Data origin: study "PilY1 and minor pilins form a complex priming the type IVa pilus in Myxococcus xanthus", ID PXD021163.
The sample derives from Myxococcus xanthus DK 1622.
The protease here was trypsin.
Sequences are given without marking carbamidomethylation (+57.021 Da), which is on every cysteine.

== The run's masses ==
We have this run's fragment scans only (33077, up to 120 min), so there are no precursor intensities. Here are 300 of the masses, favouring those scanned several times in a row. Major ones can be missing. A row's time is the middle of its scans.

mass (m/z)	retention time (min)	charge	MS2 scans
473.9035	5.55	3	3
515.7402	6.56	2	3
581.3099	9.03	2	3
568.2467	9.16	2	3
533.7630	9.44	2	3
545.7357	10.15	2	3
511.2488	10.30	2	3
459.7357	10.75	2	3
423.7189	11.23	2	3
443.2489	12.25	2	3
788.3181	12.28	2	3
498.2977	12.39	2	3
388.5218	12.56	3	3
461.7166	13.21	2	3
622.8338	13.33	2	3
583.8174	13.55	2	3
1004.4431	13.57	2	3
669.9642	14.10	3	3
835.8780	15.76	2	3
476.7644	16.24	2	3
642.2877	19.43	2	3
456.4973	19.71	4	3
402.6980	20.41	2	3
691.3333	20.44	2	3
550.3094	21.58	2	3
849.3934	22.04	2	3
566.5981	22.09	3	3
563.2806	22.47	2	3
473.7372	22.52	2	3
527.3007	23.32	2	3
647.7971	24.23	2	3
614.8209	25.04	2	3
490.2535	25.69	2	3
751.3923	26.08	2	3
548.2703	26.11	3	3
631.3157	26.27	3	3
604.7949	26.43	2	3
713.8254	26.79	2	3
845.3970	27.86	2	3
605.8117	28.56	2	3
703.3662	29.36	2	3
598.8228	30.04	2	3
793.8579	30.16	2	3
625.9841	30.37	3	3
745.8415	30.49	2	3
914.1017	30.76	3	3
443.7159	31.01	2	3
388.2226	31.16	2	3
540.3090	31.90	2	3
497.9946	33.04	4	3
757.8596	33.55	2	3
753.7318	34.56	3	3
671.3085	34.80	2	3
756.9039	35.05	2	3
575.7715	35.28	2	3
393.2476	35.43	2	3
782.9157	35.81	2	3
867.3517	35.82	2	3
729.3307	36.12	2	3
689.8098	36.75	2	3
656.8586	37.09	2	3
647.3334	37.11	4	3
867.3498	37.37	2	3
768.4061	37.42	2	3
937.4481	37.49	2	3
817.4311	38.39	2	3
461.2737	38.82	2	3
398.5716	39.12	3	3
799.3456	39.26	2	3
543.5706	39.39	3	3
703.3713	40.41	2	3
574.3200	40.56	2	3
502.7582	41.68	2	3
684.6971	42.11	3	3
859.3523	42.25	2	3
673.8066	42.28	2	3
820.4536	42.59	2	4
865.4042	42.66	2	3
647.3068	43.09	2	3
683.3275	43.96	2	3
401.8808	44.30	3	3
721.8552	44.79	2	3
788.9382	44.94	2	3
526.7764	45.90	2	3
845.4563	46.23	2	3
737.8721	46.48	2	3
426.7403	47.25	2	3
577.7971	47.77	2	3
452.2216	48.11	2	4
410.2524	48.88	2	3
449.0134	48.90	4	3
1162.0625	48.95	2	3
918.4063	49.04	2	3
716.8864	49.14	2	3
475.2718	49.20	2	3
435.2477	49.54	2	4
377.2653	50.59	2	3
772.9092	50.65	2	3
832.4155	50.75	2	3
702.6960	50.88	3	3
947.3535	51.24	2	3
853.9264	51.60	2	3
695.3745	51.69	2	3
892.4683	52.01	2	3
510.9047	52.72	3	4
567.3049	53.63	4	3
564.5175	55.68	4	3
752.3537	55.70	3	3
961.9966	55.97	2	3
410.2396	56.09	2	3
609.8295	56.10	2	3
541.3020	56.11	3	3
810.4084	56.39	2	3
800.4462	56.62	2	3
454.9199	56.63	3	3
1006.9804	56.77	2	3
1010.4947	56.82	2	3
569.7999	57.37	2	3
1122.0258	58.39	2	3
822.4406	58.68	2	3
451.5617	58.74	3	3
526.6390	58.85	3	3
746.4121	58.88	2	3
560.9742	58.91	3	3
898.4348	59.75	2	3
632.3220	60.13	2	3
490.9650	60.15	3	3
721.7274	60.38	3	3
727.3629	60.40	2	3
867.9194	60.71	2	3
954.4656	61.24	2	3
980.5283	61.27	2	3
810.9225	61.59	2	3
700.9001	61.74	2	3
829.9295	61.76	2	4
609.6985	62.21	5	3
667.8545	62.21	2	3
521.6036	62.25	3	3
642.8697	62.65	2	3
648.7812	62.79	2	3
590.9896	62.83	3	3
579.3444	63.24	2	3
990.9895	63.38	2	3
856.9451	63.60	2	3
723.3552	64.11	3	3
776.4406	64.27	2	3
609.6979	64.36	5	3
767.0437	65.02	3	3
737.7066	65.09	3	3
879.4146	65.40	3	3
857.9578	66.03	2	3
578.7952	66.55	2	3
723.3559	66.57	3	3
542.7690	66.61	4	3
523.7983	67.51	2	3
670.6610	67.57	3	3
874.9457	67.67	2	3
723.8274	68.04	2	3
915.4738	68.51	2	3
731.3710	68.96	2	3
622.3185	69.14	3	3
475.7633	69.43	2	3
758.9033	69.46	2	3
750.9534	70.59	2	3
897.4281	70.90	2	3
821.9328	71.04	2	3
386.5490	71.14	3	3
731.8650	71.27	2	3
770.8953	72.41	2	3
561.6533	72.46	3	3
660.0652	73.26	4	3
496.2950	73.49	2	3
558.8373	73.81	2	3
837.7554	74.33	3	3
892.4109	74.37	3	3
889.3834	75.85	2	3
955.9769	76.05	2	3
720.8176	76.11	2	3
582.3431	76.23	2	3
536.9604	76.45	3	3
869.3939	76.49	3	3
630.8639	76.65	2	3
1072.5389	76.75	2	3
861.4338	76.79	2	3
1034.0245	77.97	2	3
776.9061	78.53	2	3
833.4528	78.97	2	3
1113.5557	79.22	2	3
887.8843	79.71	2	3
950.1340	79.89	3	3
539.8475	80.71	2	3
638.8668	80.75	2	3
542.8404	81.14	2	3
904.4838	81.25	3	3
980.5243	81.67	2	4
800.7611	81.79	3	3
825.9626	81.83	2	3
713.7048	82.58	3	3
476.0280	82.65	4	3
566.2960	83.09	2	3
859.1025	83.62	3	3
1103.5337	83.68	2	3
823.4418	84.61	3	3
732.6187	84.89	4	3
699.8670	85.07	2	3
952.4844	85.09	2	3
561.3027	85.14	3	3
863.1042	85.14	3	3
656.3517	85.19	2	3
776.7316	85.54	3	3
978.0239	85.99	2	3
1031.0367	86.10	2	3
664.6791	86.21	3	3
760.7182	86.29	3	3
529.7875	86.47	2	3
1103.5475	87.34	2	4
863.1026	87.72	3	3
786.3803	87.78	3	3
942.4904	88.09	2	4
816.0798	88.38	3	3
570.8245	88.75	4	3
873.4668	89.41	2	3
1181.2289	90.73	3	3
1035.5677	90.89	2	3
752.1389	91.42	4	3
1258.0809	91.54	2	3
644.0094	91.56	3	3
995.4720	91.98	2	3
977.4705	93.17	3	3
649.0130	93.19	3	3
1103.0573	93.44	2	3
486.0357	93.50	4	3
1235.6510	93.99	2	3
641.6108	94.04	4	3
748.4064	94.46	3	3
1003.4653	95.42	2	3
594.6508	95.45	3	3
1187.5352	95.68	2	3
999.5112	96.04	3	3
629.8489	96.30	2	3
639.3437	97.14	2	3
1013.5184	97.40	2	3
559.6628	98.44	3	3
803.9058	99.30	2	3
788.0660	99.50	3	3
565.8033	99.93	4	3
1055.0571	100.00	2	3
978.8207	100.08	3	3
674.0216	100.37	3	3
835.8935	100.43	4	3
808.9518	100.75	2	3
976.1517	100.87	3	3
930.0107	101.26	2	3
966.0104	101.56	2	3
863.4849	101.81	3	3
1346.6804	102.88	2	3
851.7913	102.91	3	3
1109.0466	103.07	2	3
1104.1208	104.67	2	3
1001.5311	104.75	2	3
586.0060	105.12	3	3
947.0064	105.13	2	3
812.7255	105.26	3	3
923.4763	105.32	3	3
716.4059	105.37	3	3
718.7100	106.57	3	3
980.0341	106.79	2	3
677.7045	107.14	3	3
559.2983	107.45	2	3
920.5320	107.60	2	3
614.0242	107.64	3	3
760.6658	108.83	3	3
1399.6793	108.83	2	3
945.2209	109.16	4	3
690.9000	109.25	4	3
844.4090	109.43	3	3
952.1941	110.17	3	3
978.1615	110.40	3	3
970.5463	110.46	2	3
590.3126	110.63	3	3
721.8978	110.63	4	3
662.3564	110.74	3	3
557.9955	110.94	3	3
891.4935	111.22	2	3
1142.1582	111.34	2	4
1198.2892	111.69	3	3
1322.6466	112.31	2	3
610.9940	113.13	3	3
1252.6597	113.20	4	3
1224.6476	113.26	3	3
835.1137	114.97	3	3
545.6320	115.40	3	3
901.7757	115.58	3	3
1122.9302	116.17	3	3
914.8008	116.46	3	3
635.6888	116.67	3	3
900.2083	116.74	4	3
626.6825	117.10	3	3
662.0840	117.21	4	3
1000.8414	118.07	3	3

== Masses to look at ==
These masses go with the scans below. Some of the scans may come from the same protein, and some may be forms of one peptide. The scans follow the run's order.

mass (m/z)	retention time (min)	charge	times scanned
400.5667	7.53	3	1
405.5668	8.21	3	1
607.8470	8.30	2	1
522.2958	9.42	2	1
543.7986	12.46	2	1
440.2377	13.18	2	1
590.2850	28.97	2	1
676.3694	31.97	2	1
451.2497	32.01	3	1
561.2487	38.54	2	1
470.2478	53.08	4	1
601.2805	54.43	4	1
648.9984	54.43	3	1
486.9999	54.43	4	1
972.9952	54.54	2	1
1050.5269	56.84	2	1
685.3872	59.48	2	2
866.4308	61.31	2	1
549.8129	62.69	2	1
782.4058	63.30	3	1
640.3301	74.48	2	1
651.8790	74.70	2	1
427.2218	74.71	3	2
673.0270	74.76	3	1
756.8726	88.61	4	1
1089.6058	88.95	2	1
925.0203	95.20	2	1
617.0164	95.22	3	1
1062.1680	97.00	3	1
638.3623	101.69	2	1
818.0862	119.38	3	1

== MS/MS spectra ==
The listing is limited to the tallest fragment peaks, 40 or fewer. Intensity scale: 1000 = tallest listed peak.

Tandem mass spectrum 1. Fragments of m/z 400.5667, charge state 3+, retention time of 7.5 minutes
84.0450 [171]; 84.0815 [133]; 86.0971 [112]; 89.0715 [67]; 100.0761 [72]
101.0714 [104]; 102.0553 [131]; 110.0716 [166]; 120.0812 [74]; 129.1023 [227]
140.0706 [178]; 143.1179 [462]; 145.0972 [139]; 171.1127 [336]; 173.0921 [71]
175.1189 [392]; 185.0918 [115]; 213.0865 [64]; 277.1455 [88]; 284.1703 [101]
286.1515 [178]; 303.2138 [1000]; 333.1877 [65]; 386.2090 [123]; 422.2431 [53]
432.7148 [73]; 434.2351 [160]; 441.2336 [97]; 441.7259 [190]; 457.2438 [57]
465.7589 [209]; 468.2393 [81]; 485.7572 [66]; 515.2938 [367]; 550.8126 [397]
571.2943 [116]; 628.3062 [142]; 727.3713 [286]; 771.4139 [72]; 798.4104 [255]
Ion assignments:
84.0815  imm. K-NH3
143.1179  a2
145.0972  int TA-CO
171.1127  b2
173.0921  int TA
175.1189  y1
185.0918  int PD-CO
213.0865  int PD
303.2138  y2
422.2431  y7 2+
457.2438  y8-NH3 2+
465.7589  y8 2+
515.2938  y4
550.8126  y10 2+
Shortlist:
- VAVSTARPDKR | confident, 99%

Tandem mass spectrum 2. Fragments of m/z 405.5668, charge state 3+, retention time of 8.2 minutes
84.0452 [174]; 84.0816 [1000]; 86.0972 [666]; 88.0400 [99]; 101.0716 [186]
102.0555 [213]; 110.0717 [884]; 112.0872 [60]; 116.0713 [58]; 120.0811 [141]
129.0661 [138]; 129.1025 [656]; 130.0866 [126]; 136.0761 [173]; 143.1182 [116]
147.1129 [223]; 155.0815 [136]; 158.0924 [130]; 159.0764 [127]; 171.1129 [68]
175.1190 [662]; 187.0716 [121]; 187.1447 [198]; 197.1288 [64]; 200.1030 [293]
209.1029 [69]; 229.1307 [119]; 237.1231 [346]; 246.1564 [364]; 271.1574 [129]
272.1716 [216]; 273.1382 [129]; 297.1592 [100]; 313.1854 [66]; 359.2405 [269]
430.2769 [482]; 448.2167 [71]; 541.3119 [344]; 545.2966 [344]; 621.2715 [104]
Ion assignments:
84.0452  imm. E-H2O
84.0816  imm. K-NH3
86.0972  imm. L/I
88.0400  imm. D
102.0555  imm. E
112.0872  imm. R-NH3
129.1025  b2 2+
158.0924  y1-NH3
175.1190  y1
229.1307  y2-NH3
246.1564  y2
359.2405  y3
430.2769  y4
Shortlist:
- KKVENADALAR | confident, 99%

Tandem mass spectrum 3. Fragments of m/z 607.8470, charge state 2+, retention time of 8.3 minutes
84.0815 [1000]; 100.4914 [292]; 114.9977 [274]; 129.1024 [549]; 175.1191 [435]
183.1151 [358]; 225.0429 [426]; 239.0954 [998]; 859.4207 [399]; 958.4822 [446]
Ion assignments:
84.0815  imm. K-NH3
175.1191  y1
859.4207  y8
958.4822  y9
Shortlist:
- KKVENADALAR | fairly confident, 90%

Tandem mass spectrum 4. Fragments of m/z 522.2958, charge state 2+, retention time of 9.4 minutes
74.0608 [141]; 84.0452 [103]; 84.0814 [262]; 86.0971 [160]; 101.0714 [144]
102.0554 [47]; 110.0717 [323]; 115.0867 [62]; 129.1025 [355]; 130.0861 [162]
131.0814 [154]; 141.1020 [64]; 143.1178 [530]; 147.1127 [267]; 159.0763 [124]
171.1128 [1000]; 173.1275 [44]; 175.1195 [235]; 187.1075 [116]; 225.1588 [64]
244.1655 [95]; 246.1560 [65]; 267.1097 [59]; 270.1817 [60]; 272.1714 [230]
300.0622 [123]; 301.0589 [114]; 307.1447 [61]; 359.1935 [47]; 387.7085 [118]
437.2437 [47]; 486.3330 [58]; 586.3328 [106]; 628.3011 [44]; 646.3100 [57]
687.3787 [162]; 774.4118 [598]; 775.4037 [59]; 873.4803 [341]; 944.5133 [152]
Relative to scan 1, the neutral mass is about 156.10 Da lighter. Recurring here: scan 1's b2. Moved by the same mass, divided by the ion's charge: scan 1's y2 to 147.1127 (y1 here), y4 to 359.1935 (y3 here), y8 2+ to 387.7085 (y7 2+ here).
Ion assignments:
74.0608  imm. T
84.0814  imm. K-NH3
129.1025  y1-H2O
130.0861  y1-NH3
143.1178  a2
147.1127  y1
171.1128  b2
187.1075  int VS
270.1817  b3
359.1935  y3
387.7085  y7 2+
437.2437  y8 2+
586.3328  y5
687.3787  y6
774.4118  y7
873.4803  y8
944.5133  y9
Shortlist:
- VAVSTARPDK | confident, 99%

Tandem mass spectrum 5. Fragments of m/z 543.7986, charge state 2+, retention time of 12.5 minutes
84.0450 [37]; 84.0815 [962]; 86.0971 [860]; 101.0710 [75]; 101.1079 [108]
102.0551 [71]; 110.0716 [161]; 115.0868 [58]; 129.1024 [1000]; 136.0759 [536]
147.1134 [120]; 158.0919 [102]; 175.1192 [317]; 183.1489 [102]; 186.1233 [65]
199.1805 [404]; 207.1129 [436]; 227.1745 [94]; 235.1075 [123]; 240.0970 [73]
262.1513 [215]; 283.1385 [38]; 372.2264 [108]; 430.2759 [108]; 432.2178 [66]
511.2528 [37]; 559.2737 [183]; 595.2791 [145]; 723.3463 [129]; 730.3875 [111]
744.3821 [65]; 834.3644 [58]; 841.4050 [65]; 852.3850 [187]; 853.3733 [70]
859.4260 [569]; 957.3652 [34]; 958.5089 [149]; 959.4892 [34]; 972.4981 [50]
Ion assignments:
84.0450  imm. E-H2O
84.0815  imm. K-NH3
86.0971  imm. L/I
101.1079  a1
102.0551  imm. E
158.0919  y1-NH3
175.1192  y1
430.2759  y4
730.3875  y7
841.4050  y8-H2O
859.4260  y8
958.5089  y9
Shortlist:
- KVENADALAR | confident, 99%

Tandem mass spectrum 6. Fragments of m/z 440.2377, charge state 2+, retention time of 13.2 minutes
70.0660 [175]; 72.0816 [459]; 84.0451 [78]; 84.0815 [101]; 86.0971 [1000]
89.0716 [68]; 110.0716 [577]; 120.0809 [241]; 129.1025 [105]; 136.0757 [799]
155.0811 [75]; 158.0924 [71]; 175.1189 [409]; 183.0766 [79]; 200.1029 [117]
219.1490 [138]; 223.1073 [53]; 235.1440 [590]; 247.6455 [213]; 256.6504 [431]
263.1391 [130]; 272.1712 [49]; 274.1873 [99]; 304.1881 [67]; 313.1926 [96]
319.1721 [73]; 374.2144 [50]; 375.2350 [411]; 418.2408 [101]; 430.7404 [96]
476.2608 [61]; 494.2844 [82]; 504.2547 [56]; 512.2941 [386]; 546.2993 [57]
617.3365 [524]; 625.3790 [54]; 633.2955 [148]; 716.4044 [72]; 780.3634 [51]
Ion assignments:
72.0816  imm. V
84.0451  imm. Q-NH3
136.0757  imm. Y
158.0924  y1-NH3
175.1189  y1
235.1440  a2
263.1391  b2
319.1721  y3
418.2408  y4
546.2993  y5
617.3365  y6
716.4044  y7
Shortlist:
- YVAQVGSR | confident, 99%

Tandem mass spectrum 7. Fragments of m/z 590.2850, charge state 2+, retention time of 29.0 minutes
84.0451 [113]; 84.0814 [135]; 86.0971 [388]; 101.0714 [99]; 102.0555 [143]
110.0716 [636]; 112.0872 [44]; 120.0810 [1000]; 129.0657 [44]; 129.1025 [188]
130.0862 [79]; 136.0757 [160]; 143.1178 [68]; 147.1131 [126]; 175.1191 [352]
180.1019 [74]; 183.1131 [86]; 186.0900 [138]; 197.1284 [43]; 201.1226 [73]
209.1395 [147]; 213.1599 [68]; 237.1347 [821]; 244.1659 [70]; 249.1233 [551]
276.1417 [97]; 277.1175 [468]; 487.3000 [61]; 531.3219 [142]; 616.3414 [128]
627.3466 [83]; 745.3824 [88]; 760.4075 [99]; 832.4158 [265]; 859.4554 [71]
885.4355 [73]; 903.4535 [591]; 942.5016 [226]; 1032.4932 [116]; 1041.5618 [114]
Ion assignments:
84.0451  imm. E-H2O
86.0971  imm. L/I
101.0714  imm. Q
102.0555  imm. E
112.0872  imm. R-NH3
120.0810  imm. F
175.1191  y1
249.1233  a2
277.1175  b2
487.3000  y4
616.3414  y5
745.3824  y6
832.4158  y7
885.4355  y8-H2O
903.4535  y8
1032.4932  y9
Shortlist:
- FEASEEQALR | confident, 99%

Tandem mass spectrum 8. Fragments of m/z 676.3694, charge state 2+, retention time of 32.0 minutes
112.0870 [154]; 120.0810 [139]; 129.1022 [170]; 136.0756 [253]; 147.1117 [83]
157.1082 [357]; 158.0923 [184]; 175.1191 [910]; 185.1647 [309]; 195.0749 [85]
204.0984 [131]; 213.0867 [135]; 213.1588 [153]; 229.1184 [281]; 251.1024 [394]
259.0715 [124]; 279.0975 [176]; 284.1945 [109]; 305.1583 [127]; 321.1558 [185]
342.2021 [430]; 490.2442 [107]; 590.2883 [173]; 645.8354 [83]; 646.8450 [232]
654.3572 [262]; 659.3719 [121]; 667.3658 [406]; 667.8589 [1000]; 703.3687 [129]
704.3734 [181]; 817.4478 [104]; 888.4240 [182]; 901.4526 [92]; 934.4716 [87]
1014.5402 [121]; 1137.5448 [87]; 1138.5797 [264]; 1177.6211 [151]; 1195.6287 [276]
Ion assignments:
112.0870  imm. R-NH3
136.0756  imm. Y
157.1082  y1-H2O
158.0923  y1-NH3
175.1191  y1
321.1558  y2-NH3
667.3658  prec-H2O 2+
667.8589  prec-NH3 2+
1014.5402  b10
1177.6211  b11
1195.6287  y11
Shortlist:
- RPGSTSTLTLYR | fairly confident, 90%

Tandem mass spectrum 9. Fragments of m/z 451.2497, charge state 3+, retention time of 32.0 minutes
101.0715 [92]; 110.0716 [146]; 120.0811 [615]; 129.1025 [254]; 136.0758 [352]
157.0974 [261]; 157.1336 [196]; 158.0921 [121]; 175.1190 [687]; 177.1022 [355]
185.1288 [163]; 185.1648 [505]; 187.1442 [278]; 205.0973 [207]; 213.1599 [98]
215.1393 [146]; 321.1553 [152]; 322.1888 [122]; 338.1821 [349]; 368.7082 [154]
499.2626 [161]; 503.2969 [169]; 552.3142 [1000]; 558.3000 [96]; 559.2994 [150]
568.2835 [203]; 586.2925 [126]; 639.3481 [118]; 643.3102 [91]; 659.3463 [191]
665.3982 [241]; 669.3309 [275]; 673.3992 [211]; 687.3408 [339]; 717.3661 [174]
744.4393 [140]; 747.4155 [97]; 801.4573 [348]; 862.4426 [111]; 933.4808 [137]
Ion assignments:
136.0758  imm. Y
158.0921  y1-NH3
175.1190  y1
187.1442  int TL-CO
215.1393  int TL
321.1553  y2-NH3
338.1821  y2
499.2626  b5
552.3142  y4
558.3000  a6
568.2835  b6-H2O
586.2925  b6
659.3463  a7
665.3982  y5
669.3309  b7-H2O
687.3408  b7
Shortlist:
- RPGSTSTLTLYR | confident, 99%
Probably co-isolated: VGAGLNITR/2 at m/z 450.77, with b2 157.0974, y4 503.2969, y6 673.3992, y7 744.4393, y8 801.4573

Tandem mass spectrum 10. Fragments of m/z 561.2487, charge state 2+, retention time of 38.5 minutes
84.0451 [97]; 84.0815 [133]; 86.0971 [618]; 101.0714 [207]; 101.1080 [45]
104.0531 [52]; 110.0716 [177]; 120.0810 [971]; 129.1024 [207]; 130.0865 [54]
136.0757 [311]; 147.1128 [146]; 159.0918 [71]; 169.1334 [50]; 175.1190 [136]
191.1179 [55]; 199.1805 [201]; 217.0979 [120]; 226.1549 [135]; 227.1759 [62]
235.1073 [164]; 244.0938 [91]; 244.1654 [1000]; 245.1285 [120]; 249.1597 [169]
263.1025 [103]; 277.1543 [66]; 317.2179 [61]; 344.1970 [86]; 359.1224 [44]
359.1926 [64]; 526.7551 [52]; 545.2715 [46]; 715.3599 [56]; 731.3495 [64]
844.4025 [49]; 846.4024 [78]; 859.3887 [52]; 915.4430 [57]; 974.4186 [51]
Ion assignments:
84.0451  imm. Q-NH3
84.0815  imm. K-NH3
101.0714  imm. Q
101.1080  imm. K
120.0810  imm. F
129.1024  y1-H2O
130.0865  y1-NH3
147.1128  y1
159.0918  imm. W
226.1549  y2-H2O
235.1073  a2
244.0938  int DQ
244.1654  y2
263.1025  b2
359.1224  int DQD
359.1926  y3
545.2715  y4
859.3887  y7
974.4186  y8
Shortlist:
- FDQDAWDPK | confident, 99%

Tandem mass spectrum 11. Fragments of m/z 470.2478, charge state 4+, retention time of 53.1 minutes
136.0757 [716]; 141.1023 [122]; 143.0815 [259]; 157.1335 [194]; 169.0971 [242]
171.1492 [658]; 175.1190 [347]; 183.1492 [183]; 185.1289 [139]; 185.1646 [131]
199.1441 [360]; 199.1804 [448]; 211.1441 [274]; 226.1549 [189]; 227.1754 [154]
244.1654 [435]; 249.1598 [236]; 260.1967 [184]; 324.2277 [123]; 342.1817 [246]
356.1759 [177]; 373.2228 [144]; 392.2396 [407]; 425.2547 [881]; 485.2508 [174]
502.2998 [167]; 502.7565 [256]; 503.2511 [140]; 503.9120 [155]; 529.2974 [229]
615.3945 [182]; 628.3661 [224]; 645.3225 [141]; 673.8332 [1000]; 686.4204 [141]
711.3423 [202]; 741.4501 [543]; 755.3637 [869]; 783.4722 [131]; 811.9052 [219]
Ion assignments:
136.0757  imm. Y
143.0815  b2
175.1190  y1
356.1759  y5 2+
485.2508  y3
502.7565  y7 2+
503.9120  y12 3+
645.3225  y10 2+
673.8332  y11 2+
711.3423  y5
755.3637  y12 2+
811.9052  y13 2+
Shortlist:
- AALLYGAVDRHPEFYR | confident, 99%

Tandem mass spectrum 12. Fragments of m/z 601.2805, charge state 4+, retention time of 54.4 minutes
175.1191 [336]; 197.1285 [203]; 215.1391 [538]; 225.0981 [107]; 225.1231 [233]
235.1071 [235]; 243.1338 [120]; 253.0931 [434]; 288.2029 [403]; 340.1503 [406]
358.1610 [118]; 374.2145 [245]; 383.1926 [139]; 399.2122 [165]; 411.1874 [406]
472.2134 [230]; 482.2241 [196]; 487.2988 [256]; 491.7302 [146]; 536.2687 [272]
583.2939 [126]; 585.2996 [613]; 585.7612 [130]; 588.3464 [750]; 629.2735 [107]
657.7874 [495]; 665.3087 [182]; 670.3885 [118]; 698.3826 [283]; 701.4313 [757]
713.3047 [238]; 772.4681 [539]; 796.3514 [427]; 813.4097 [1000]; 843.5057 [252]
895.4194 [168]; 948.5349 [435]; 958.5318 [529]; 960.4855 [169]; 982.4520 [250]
Ion assignments:
175.1191  y1
225.0981  int HS
399.2122  y3
472.2134  b4
491.7302  y8 2+
536.2687  y4
585.2996  b5
585.7612  y10 2+
629.2735  y11 2+
657.7874  y12 2+
665.3087  y5
670.3885  a6
698.3826  b6
713.3047  y13-NH3 2+
796.3514  y6
813.4097  b7
895.4194  y7
960.4855  b8
982.4520  y8
Shortlist:
- ARDELIDFQGSGMSVMEHSHR | confident, 99%
Probably co-isolated: ELDAALTLAQR/2 at m/z 600.83, with b2 243.1338, b3 358.1610, y3 374.2145, y4 487.2988, y5 588.3464, y6 701.4313, y7 772.4681, y8 843.5057, y9 958.5318

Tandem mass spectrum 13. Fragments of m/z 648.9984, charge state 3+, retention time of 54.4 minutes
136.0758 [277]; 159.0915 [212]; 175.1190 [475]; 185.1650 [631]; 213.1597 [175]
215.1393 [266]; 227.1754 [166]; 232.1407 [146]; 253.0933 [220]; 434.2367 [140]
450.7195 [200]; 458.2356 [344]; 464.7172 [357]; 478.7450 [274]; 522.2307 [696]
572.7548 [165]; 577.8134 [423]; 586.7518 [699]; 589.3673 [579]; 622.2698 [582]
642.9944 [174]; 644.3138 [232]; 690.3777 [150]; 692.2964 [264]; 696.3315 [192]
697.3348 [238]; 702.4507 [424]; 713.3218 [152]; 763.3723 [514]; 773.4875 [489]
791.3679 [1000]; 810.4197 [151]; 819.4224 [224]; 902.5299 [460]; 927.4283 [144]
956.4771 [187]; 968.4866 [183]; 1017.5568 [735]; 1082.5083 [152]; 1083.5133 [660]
Ion assignments:
136.0758  imm. Y
175.1190  y1
215.1393  int LT
227.1754  int LL
253.0933  int HD
464.7172  b8 2+
522.2307  b9 2+
577.8134  y10 2+
586.7518  b10 2+
589.3673  y5
622.2698  b11 2+
642.9944  prec-H2O 3+
692.2964  b6
702.4507  y6
713.3218  b13-H2O 2+
763.3723  a7
773.4875  y7
791.3679  b7
902.5299  y8
1017.5568  y9
Shortlist:
- GREYEGVHDEAISLLTR | confident, 99%

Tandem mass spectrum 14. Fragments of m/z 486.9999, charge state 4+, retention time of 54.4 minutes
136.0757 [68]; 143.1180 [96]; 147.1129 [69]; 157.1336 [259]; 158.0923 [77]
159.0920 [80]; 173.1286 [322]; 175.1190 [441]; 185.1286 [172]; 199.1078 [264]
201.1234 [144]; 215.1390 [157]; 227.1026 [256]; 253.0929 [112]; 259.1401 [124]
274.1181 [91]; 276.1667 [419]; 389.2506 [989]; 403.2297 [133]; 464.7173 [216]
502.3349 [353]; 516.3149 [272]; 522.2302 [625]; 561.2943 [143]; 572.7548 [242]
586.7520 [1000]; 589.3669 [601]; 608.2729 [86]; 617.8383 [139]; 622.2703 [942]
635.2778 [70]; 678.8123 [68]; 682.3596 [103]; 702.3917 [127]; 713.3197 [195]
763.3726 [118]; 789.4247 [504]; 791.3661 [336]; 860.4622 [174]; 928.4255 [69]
The same neutral mass as scan 13, in a different charge state and at about the same time. Recurring here: scan 13's b7, b8 2+, b9 2+, b10 2+, b11 2+, y1 and y5.
Ion assignments:
136.0757  imm. Y
158.0923  y1-NH3
173.1286  int IS-CO
175.1190  y1
201.1234  int IS
215.1390  int LT
253.0929  int HD
259.1401  y2-NH3
276.1667  y2
389.2506  y3
464.7173  b8 2+
502.3349  y4
522.2302  b9 2+
586.7520  b10 2+
589.3669  y5
622.2703  b11 2+
635.2778  b5
678.8123  b12 2+
713.3197  b13-H2O 2+
763.3726  a7
791.3661  b7
928.4255  b8
Shortlist:
- GREYEGVHDEAISLLTR | confident, 99%
Probably co-isolated: LASWLVER/2 at m/z 487.28, with b2 185.1286, y3 403.2297, y4 516.3149, y5 702.3917, y6 789.4247, y7 860.4622

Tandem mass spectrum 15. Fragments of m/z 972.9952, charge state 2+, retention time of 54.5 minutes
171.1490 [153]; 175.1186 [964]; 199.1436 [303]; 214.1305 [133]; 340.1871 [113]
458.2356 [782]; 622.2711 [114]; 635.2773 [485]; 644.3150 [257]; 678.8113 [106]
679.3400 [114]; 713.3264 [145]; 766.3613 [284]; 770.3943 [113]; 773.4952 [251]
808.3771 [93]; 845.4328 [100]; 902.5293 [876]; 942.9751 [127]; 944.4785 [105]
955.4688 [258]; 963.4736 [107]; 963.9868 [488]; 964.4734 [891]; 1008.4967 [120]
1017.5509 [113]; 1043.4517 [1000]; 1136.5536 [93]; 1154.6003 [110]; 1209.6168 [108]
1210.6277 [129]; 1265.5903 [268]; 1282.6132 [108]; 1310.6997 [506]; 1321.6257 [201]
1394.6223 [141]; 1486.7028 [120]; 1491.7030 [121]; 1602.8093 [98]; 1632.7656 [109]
Same neutral mass as scan 13, at another charge and at about the same time. Shared peaks include that scan's b11 2+, y1, y8 and y9.
Ion assignments:
175.1186  y1
214.1305  b2
622.2711  b11 2+
635.2773  b5
678.8113  b12 2+
713.3264  b13-H2O 2+
902.5293  y8
944.4785  y16 2+
963.9868  prec-H2O 2+
964.4734  prec-NH3 2+
1017.5509  y9
1043.4517  b9
1310.6997  y12
1602.8093  y14
Shortlist:
- GREYEGVHDEAISLLTR | confident, 99%

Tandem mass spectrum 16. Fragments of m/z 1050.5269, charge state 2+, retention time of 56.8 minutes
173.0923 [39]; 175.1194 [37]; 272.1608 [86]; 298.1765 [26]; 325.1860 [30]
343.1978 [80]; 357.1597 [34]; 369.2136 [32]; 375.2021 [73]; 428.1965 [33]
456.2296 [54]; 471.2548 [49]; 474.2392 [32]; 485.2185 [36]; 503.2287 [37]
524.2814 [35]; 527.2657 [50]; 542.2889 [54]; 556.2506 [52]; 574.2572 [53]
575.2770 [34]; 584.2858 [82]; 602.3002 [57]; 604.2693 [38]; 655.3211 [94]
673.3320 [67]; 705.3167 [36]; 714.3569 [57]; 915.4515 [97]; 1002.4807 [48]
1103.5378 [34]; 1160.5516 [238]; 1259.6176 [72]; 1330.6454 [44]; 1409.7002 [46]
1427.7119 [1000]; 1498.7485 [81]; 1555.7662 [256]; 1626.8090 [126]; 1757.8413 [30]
Ion assignments:
173.0923  b2
175.1194  y1
272.1608  b3
298.1765  int SPL
325.1860  b4-H2O
343.1978  b4
369.2136  int PLTG
375.2021  y3
456.2296  b5-H2O
474.2392  b5
527.2657  b6-H2O
584.2858  b7-H2O
602.3002  b7
604.2693  y6
655.3211  b8-H2O
673.3320  b8
705.3167  y7
714.3569  y15 2+
915.4515  y9
1002.4807  y10
1103.5378  y11
1160.5516  y12
1259.6176  y13
1330.6454  y14
1409.7002  y15-H2O
1427.7119  y15
1498.7485  y16
1555.7662  y17
1626.8090  y18
1757.8413  y19
Shortlist:
- TAVAMAGAPAVGTSPLTGGDAER | confident, 99%

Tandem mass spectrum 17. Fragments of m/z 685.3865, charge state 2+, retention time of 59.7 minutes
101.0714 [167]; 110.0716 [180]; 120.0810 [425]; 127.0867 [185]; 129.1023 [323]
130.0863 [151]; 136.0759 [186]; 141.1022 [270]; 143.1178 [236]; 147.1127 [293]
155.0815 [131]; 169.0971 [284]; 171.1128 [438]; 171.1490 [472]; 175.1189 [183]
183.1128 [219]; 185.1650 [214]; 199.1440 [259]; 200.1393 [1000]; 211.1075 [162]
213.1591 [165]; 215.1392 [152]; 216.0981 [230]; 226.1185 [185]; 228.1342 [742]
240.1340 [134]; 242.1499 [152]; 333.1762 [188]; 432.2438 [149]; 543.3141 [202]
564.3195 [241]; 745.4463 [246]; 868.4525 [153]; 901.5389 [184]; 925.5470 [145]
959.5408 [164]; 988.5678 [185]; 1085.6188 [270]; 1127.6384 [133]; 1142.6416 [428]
Ion assignments:
127.0867  int GP-CO
129.1023  y1-H2O
130.0863  y1-NH3
143.1178  int LG-CO
147.1127  y1
155.0815  int GP
171.1128  int LG
171.1490  int VV-CO
185.1650  int LV-CO
199.1440  int VV
200.1393  a2
211.1075  b2-NH3
213.1591  int LV
215.1392  int TL
228.1342  b2
333.1762  y3
432.2438  y4
543.3141  y11 2+
745.4463  y7
901.5389  y9
988.5678  y10
1085.6188  y11
1142.6416  y12
Shortlist:
- NLGPSGVTLVVADK | confident, 99%

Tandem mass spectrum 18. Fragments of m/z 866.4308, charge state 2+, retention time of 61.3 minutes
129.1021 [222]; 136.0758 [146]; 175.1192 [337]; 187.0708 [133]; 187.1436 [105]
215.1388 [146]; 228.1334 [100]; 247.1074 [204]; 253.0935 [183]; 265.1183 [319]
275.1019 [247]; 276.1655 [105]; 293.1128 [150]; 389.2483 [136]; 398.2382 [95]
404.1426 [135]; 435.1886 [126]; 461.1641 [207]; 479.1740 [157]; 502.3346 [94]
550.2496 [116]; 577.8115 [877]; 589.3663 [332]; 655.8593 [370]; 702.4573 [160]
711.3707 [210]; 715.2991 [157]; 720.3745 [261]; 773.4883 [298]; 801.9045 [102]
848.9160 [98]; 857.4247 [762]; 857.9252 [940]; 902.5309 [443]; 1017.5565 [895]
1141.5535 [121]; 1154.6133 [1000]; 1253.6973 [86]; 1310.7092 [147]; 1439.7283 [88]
Relative to scan 14, the neutral mass is about 213.12 Da lighter. Shared peaks include that scan's y1, y2, y3, y4 and y5. Moved by the same mass: that scan's b8 to 715.2991 (b6 here).
Ion assignments:
136.0758  imm. Y
175.1192  y1
187.0708  int EG
187.1436  int LT-CO
215.1388  int LT
253.0935  int HD
265.1183  a2
275.1019  b2-H2O
276.1655  y2
293.1128  b2
389.2483  y3
404.1426  b3-H2O
461.1641  b4-H2O
479.1740  b4
502.3346  y4
577.8115  y10 2+
589.3663  y5
655.8593  y12 2+
702.4573  y6
711.3707  y13-H2O 2+
715.2991  b6
720.3745  y13 2+
773.4883  y7
801.9045  y14 2+
857.4247  prec-H2O 2+
857.9252  prec-NH3 2+
902.5309  y8
1017.5565  y9
1154.6133  y10
1253.6973  y11
1310.7092  y12
1439.7283  y13
Shortlist:
- EYEGVHDEAISLLTR | confident, 99%

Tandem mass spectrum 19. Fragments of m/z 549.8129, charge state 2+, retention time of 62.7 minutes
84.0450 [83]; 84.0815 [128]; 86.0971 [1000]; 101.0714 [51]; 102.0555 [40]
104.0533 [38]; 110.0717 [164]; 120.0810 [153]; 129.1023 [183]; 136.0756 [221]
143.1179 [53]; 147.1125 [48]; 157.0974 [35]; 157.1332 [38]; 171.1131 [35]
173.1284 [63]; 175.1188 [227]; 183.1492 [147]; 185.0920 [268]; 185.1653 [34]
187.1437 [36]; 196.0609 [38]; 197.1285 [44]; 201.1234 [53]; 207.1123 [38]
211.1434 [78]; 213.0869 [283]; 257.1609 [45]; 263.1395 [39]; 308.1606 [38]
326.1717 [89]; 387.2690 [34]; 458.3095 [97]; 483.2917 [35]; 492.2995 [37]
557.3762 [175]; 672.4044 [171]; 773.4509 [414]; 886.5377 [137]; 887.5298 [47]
Ion assignments:
86.0971  imm. L/I
143.1179  int VA-CO
171.1131  int VA
175.1188  y1
183.1492  int PL-CO
185.0920  a2
211.1434  int PL
213.0869  b2
257.1609  y2-NH3
308.1606  b3-H2O
326.1717  b3
387.2690  y3
458.3095  y4
483.2917  y9-H2O 2+
492.2995  y9 2+
557.3762  y5
672.4044  y6
773.4509  y7
886.5377  y8
Shortlist:
- DPLTDVALVR | confident, 99%

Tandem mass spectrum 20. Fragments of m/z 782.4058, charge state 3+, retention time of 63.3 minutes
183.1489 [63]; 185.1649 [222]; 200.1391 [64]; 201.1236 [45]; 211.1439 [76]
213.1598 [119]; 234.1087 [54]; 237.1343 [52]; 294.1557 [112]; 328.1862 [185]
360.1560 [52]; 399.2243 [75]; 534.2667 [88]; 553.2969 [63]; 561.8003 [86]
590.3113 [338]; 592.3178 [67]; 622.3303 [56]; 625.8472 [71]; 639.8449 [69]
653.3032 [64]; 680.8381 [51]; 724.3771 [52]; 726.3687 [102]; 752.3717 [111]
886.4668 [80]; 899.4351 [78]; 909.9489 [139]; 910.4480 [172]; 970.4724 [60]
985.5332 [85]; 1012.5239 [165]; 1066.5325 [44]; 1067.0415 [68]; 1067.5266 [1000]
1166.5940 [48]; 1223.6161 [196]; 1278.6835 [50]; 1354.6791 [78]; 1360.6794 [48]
Ion assignments:
185.1649  a2
200.1391  int AK
213.1598  b2
237.1343  int VH
294.1557  int VHG
328.1862  b3
360.1560  int PFD
399.2243  b4
534.2667  y9 2+
561.8003  b10 2+
590.3113  b11 2+
622.3303  y5
639.8449  b12 2+
653.3032  int PFDVHG
680.8381  y12 2+
886.4668  b8
899.4351  y7
909.9489  y16 2+
910.4480  y16 2+ M+1
970.4724  y8
985.5332  b9
1012.5239  b19 2+
1067.5266  y9
1166.5940  y10
1223.6161  y11
1278.6835  b12
1360.6794  y12
Shortlist:
- VLDAKPFDVHGVPANYTAQFR | confident, 99%

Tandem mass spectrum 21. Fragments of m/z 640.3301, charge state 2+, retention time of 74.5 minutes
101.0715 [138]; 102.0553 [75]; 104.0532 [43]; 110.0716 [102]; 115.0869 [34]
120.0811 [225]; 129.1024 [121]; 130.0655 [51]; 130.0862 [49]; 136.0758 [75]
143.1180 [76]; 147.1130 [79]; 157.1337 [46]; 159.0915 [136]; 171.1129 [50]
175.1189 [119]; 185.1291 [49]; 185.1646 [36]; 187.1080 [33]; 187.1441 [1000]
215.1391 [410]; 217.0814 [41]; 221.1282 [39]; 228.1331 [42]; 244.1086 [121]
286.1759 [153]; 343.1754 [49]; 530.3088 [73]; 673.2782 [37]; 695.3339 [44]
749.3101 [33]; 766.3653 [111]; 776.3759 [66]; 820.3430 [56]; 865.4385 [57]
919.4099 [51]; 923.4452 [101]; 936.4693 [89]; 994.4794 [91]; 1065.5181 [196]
Ion assignments:
104.0532  imm. M
110.0716  imm. H
120.0811  imm. F
129.1024  y1-H2O
130.0862  y1-NH3
147.1130  y1
157.1337  int LA-CO
185.1291  int LA
187.1441  a2
215.1391  b2
286.1759  b3
530.3088  y4
776.3759  y6
923.4452  y7
994.4794  y8
1065.5181  y9
Shortlist:
- TLAAFMDHFVK | confident, 99%

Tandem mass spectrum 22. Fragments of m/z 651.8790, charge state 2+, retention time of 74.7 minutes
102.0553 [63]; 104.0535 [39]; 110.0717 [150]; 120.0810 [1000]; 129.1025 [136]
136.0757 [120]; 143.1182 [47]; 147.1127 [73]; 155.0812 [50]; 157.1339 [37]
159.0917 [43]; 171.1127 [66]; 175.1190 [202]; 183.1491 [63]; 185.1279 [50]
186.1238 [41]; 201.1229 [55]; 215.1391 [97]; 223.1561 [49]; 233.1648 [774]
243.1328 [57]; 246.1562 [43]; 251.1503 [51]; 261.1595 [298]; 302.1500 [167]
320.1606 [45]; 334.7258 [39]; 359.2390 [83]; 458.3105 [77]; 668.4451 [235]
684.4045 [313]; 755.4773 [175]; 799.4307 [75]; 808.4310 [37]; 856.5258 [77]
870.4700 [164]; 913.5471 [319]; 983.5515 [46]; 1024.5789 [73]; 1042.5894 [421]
Ion assignments:
102.0553  imm. E
120.0810  imm. F
143.1182  int VA-CO
157.1339  int AL-CO
171.1127  int VA
175.1190  y1
185.1279  int AL
215.1391  int LE-CO
233.1648  a2
243.1328  int LE
261.1595  b2
334.7258  y6 2+
359.2390  y3
458.3105  y4
668.4451  y6
755.4773  y7
856.5258  y8
913.5471  y9
1024.5789  y10-H2O
1042.5894  y10
Shortlist:
- FLEGTSPLVALR | fairly confident, 90%
Probably co-isolated: ATFIADPEGIIR/2 at m/z 651.86, with b3 320.1606, y6 684.4045, y7 799.4307, y8 870.4700, y9 983.5515

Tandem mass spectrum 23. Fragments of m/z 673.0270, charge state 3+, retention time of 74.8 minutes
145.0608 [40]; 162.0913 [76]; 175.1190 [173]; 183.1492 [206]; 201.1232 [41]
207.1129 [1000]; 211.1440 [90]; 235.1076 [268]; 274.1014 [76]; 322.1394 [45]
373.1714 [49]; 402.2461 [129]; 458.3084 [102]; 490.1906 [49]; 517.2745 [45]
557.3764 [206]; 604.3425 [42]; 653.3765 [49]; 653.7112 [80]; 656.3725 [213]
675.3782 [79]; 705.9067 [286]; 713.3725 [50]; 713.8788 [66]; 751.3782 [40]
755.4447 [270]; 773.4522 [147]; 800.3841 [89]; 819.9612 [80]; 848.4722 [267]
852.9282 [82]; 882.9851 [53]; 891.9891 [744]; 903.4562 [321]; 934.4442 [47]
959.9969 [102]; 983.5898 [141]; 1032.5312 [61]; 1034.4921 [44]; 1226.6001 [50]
Compared with scan 19, the neutral mass is about 918.45 Da heavier. The peaks in common include that scan's y1, y4, y5 and y7.
Ion assignments:
145.0608  int SG
175.1190  y1
183.1492  int PL-CO
207.1129  a2
211.1440  int PL
235.1076  b2
274.1014  int SGE
322.1394  b3
373.1714  int SGEV
458.3084  y4
490.1906  b5-H2O
557.3764  y5
656.3725  y12 2+
705.9067  y13 2+
755.4447  y14 2+
773.4522  y7
819.9612  y15 2+
848.4722  y16 2+
882.9851  y17-H2O 2+
891.9891  y17 2+
983.5898  y9
1034.4921  b10
Shortlist:
- SFSGEVVGRDPLTDVALVR | confident, 99%

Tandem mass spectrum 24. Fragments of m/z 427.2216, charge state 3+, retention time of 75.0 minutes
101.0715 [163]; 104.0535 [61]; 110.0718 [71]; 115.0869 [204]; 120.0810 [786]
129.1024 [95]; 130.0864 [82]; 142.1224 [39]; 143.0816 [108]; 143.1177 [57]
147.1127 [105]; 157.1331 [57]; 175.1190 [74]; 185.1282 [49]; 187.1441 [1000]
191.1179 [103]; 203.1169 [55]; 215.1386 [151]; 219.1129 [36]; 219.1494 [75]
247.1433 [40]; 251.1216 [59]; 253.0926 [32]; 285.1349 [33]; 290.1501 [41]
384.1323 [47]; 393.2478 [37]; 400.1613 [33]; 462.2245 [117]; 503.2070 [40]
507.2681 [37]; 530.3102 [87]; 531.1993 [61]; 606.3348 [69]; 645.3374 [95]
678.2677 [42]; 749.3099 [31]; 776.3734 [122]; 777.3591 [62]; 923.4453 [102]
The same neutral mass as scan 21, at another charge and at about the same time. Recurring here: that scan's b2, y1, y4, y6 and y7.
Ion assignments:
104.0535  imm. M
110.0718  imm. H
115.0869  int AA-CO
120.0810  imm. F
129.1024  y1-H2O
130.0864  y1-NH3
143.0816  int AA
147.1127  y1
157.1331  int LA-CO
185.1282  int LA
187.1441  a2
191.1179  int AF-CO
215.1386  b2
219.1129  int AF
219.1494  int FV-CO
247.1433  int FV
253.0926  int DH
285.1349  int HF
290.1501  int AAF
384.1323  int MDH
393.2478  y3
400.1613  int DHF
462.2245  y7 2+
530.3102  y4
531.1993  int FMDH
645.3374  y5
776.3734  y6
923.4453  y7
Shortlist:
- TLAAFMDHFVK | confident, 99%

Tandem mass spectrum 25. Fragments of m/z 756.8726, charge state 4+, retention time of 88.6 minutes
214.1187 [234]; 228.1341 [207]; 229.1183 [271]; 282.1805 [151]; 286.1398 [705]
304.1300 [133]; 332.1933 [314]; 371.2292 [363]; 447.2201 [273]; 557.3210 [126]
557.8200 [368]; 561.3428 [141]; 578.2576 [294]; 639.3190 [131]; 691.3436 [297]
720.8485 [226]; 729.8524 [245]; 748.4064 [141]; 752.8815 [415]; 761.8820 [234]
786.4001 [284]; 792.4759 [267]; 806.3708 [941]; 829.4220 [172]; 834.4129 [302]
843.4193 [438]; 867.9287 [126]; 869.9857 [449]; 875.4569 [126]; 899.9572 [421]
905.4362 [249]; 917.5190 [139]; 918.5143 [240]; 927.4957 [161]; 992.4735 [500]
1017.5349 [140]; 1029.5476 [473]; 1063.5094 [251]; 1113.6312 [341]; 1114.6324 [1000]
Ion assignments:
228.1341  b2
229.1183  int DL
332.1933  y3
447.2201  y4
578.2576  y5
691.3436  y6
752.8815  b14-H2O 2+
761.8820  b14 2+
806.3708  y7
834.4129  b15-H2O 2+
843.4193  b15 2+
899.9572  b16 2+
905.4362  y8
992.4735  y9
1063.5094  y10
Shortlist:
- NLPSAKPENHGYLTYIYASVDLMDGQK | fairly confident, 90%

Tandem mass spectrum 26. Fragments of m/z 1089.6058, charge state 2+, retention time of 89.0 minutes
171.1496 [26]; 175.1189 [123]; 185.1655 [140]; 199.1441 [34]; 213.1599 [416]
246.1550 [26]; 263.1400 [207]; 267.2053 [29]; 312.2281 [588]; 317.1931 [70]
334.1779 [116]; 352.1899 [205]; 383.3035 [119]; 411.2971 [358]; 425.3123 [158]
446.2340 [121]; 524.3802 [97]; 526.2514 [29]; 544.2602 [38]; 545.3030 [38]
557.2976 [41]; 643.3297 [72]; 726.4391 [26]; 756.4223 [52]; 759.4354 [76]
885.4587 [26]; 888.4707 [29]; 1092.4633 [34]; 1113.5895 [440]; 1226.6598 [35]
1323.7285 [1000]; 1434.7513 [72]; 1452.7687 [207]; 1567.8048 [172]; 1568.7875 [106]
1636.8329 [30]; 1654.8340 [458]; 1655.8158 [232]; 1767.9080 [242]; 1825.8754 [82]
Ion assignments:
171.1496  int VV-CO
175.1189  y1
185.1655  a2
199.1441  int VV
213.1599  b2
246.1550  y2
312.2281  b3
317.1931  y3
383.3035  a4
411.2971  b4
425.3123  int IVVL
446.2340  y4
524.3802  b5
545.3030  y5
557.2976  y10 2+
726.4391  b7
759.4354  y7
888.4707  y8
1113.5895  y10
1323.7285  y12
1434.7513  y13-H2O
1452.7687  y13
1567.8048  y14
1654.8340  y15
1767.9080  y16
Shortlist:
- VIVVLSDEPLPQETLVEAAR | confident, 99%

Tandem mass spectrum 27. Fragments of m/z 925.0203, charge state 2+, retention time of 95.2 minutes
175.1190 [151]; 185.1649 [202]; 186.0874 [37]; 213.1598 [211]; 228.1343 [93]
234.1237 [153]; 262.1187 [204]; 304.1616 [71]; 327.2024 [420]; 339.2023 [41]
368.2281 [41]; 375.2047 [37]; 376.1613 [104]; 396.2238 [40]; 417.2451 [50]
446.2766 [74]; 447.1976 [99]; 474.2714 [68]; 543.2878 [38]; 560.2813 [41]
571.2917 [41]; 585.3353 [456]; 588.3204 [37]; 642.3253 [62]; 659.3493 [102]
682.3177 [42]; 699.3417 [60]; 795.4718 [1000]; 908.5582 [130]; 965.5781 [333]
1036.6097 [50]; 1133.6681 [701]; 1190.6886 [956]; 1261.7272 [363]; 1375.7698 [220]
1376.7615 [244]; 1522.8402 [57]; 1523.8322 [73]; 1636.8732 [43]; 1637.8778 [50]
Ion assignments:
175.1190  y1
185.1649  a2
186.0874  int NA
213.1598  b2
228.1343  int IN
234.1237  int NF-CO
262.1187  int NF
304.1616  y2
327.2024  b3
339.2023  int PAGL
375.2047  int INF
376.1613  int NFN
417.2451  y3
446.2766  a4
447.1976  int NFNA
474.2714  b4
571.2917  b5-NH3
585.3353  y5
642.3253  b6-NH3
659.3493  b6
699.3417  b7-NH3
795.4718  y7
908.5582  y8
965.5781  y9
1036.6097  y10
1133.6681  y11
1190.6886  y12
1261.7272  y13
1375.7698  y14
1376.7615  y14 M+1
1522.8402  y15
1523.8322  y15 M+1
1636.8732  y16
1637.8778  y16 M+1
Shortlist:
- VINFNAGPAGLPLPALER | confident, 99%

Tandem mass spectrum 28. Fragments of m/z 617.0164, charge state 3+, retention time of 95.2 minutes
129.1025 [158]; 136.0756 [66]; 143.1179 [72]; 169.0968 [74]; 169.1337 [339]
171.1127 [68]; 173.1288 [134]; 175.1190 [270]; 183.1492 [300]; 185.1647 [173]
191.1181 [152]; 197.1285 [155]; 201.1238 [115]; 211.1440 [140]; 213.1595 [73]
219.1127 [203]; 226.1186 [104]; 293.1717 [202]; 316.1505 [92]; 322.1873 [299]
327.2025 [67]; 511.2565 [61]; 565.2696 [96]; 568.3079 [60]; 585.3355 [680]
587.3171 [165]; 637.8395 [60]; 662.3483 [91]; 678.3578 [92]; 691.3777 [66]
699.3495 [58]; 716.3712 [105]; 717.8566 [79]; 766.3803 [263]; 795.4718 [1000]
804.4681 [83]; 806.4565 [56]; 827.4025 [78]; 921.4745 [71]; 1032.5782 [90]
Same neutral mass as scan 27, at another charge and at about the same time. Recurring here: that scan's b2, b3, y1, y5 and y7.
Ion assignments:
143.1179  int GL-CO
169.0968  int PA
171.1127  int GL
175.1190  y1
183.1492  int LP-CO
185.1647  a2
211.1440  int LP
213.1595  b2
226.1186  int AGP
293.1717  y5 2+
327.2025  b3
568.3079  y5-NH3
585.3355  y5
699.3495  b7-NH3
716.3712  b7
795.4718  y7
Shortlist:
- VINFNAGPAGLPLPALER | fairly confident, 90%

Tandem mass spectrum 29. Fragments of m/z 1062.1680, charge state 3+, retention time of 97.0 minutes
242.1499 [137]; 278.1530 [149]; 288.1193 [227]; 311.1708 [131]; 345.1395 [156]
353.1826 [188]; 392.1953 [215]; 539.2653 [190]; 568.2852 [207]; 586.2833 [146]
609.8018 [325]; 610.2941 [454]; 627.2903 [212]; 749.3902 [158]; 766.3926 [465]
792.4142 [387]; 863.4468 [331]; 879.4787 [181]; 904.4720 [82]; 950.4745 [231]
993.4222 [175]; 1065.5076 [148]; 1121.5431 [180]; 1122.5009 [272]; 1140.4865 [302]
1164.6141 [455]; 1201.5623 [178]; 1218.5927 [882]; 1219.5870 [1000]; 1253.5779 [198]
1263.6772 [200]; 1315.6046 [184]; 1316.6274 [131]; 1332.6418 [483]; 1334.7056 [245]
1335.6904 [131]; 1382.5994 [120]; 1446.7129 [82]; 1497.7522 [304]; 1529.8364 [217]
Ion assignments:
242.1499  int LQ
278.1530  y2
288.1193  int TDA
345.1395  int QTD
353.1826  b4-H2O
392.1953  y3
539.2653  y4
586.2833  b6
609.8018  y12 2+
863.4468  y8
950.4745  y9
993.4222  b9
1121.5431  y11
1140.4865  b10
1201.5623  y12-NH3
1218.5927  y12
1219.5870  y12 M+1
1253.5779  b11
1315.6046  y13-NH3
1332.6418  y13
Shortlist:
- EIGASQYDEFLQTDAAINPGNSGGPLFNMK | fairly confident, 90%

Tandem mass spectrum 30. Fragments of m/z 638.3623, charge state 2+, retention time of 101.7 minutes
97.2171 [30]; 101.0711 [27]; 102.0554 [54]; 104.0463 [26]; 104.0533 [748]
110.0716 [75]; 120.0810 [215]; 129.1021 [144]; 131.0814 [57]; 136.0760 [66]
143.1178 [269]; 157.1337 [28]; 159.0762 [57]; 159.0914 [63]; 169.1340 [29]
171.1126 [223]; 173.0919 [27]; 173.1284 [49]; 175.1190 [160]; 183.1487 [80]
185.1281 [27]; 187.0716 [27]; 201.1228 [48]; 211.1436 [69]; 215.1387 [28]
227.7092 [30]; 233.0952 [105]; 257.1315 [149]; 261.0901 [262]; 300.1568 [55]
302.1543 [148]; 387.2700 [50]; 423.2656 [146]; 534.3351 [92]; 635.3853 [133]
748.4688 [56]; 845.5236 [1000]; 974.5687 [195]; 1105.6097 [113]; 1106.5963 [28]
Ion assignments:
102.0554  imm. E
104.0533  imm. M
120.0810  imm. F
143.1178  a2
171.1126  b2
175.1190  y1
183.1487  int PL-CO
211.1436  int PL
215.1387  int LT
233.0952  int ME-CO
261.0901  int ME
302.1543  b3
387.2700  y3
423.2656  y7 2+
534.3351  y4
635.3853  y5
748.4688  y6
845.5236  y7
974.5687  y8
1105.6097  y9
Shortlist:
- GLMEPLTFLVR | confident, 99%

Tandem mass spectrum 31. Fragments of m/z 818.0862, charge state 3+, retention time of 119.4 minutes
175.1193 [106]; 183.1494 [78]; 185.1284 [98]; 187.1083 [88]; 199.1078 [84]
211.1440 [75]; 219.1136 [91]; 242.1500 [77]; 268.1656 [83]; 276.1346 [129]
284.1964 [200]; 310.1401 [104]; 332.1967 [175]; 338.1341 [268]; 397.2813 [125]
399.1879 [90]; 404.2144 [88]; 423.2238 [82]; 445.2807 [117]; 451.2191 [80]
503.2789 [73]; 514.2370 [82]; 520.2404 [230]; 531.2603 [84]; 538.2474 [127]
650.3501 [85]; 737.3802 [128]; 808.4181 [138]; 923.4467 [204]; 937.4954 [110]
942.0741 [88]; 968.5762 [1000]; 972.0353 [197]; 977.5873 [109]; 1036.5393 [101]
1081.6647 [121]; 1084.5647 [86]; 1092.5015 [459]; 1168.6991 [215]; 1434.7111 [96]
Ion assignments:
187.1083  b2
404.2144  y4
503.2789  y5
514.2370  b5-NH3
531.2603  b5
650.3501  y6
737.3802  y7
808.4181  y8
923.4467  y9
1036.5393  y10
1434.7111  y14
Shortlist:
- SVMNVVFQLPTEALDASFVADAK | fairly confident, 90%

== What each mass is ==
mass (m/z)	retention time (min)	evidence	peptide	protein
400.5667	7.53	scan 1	VAVSTARPDKR	serC
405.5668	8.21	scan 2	KKVENADALAR	Peptidase, S1C (Protease Do) subfamily (Q1D819)
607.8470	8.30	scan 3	KKVENADALAR	Peptidase, S1C (Protease Do) subfamily (Q1D819)
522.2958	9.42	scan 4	VAVSTARPDK	serC
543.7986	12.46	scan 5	KVENADALAR	Peptidase, S1C (Protease Do) subfamily (Q1D819)
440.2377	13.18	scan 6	YVAQVGSR	ccmF
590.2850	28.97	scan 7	FEASEEQALR	ACP synthase (Q1D2T1)
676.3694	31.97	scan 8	RPGSTSTLTLYR	Peptidase, S1C (Protease Do) subfamily (Q1D819)
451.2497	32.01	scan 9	RPGSTSTLTLYR	Peptidase, S1C (Protease Do) subfamily (Q1D819)
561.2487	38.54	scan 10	FDQDAWDPK	Membrane protein (Q1CY80)
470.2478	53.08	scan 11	AALLYGAVDRHPEFYR	serC
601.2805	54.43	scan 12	ARDELIDFQGSGMSVMEHSHR	serC
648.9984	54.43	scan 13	GREYEGVHDEAISLLTR	serC
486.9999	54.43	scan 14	GREYEGVHDEAISLLTR	serC
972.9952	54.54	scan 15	GREYEGVHDEAISLLTR	serC
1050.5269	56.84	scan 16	TAVAMAGAPAVGTSPLTGGDAER	ccmF
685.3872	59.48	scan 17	NLGPSGVTLVVADK	serC
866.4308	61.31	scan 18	EYEGVHDEAISLLTR	serC
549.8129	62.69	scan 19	DPLTDVALVR	Peptidase, S1C (Protease Do) subfamily (Q1D819)
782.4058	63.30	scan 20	VLDAKPFDVHGVPANYTAQFR	Membrane protein (Q1CY80)
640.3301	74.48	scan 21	TLAAFMDHFVK	serC
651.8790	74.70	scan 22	FLEGTSPLVALR	Membrane protein (Q1CY80)
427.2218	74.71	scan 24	TLAAFMDHFVK	serC
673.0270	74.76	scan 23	SFSGEVVGRDPLTDVALVR	Peptidase, S1C (Protease Do) subfamily (Q1D819)
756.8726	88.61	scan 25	NLPSAKPENHGYLTYIYASVDLMDGQK	Membrane protein (Q1CY80)
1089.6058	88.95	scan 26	VIVVLSDEPLPQETLVEAAR	ACP synthase (Q1D2T1)
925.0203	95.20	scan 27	VINFNAGPAGLPLPALER	serC
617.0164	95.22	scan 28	VINFNAGPAGLPLPALER	serC
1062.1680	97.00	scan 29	EIGASQYDEFLQTDAAINPGNSGGPLFNMK	Peptidase, S1C (Protease Do) subfamily (Q1D819)
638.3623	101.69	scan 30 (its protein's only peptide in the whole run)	GLMEPLTFLVR	DUF2314 domain-containing protein (Q1D742) (rests on one peptide)
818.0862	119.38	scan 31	SVMNVVFQLPTEALDASFVADAK	serC

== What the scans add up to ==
- Scans 1, 4, 11, 12, 13, 14, 15, 17, 18, 21, 24, 27, 28 and 31: 10 peptides of Phosphoserine aminotransferase (serC, Q1D2L9). These scans cover residues 3-58, 117-127, 198-211, 272-287, 296-318 and 349-359 of its 362 residues.
- Scans 2, 3, 5, 8, 9, 19, 23 and 29: 6 peptides of Peptidase, S1C (Protease Do) subfamily (MXAN_2995, Q1D819). These scans cover residues 147-165, 214-243, 354-365 and 453-463 of its 493 residues.
- Scans 6 and 16: 2 peptides of Cytochrome c-type biogenesis protein CcmF (ccmF, Q1D7C1). These scans cover residues 70-77 and 648-670 of its 673 residues.
- Scans 7 and 26: 2 peptides of ACP synthase (MXAN_4885, Q1D2T1). These scans cover residues 59-68 and 210-229 of its 259 residues.
- Scans 10, 20, 22 and 25: 4 peptides of Membrane protein (MXAN_6520, Q1CY80). These scans cover residues 618-665, 685-693 and 797-808 of its 894 residues.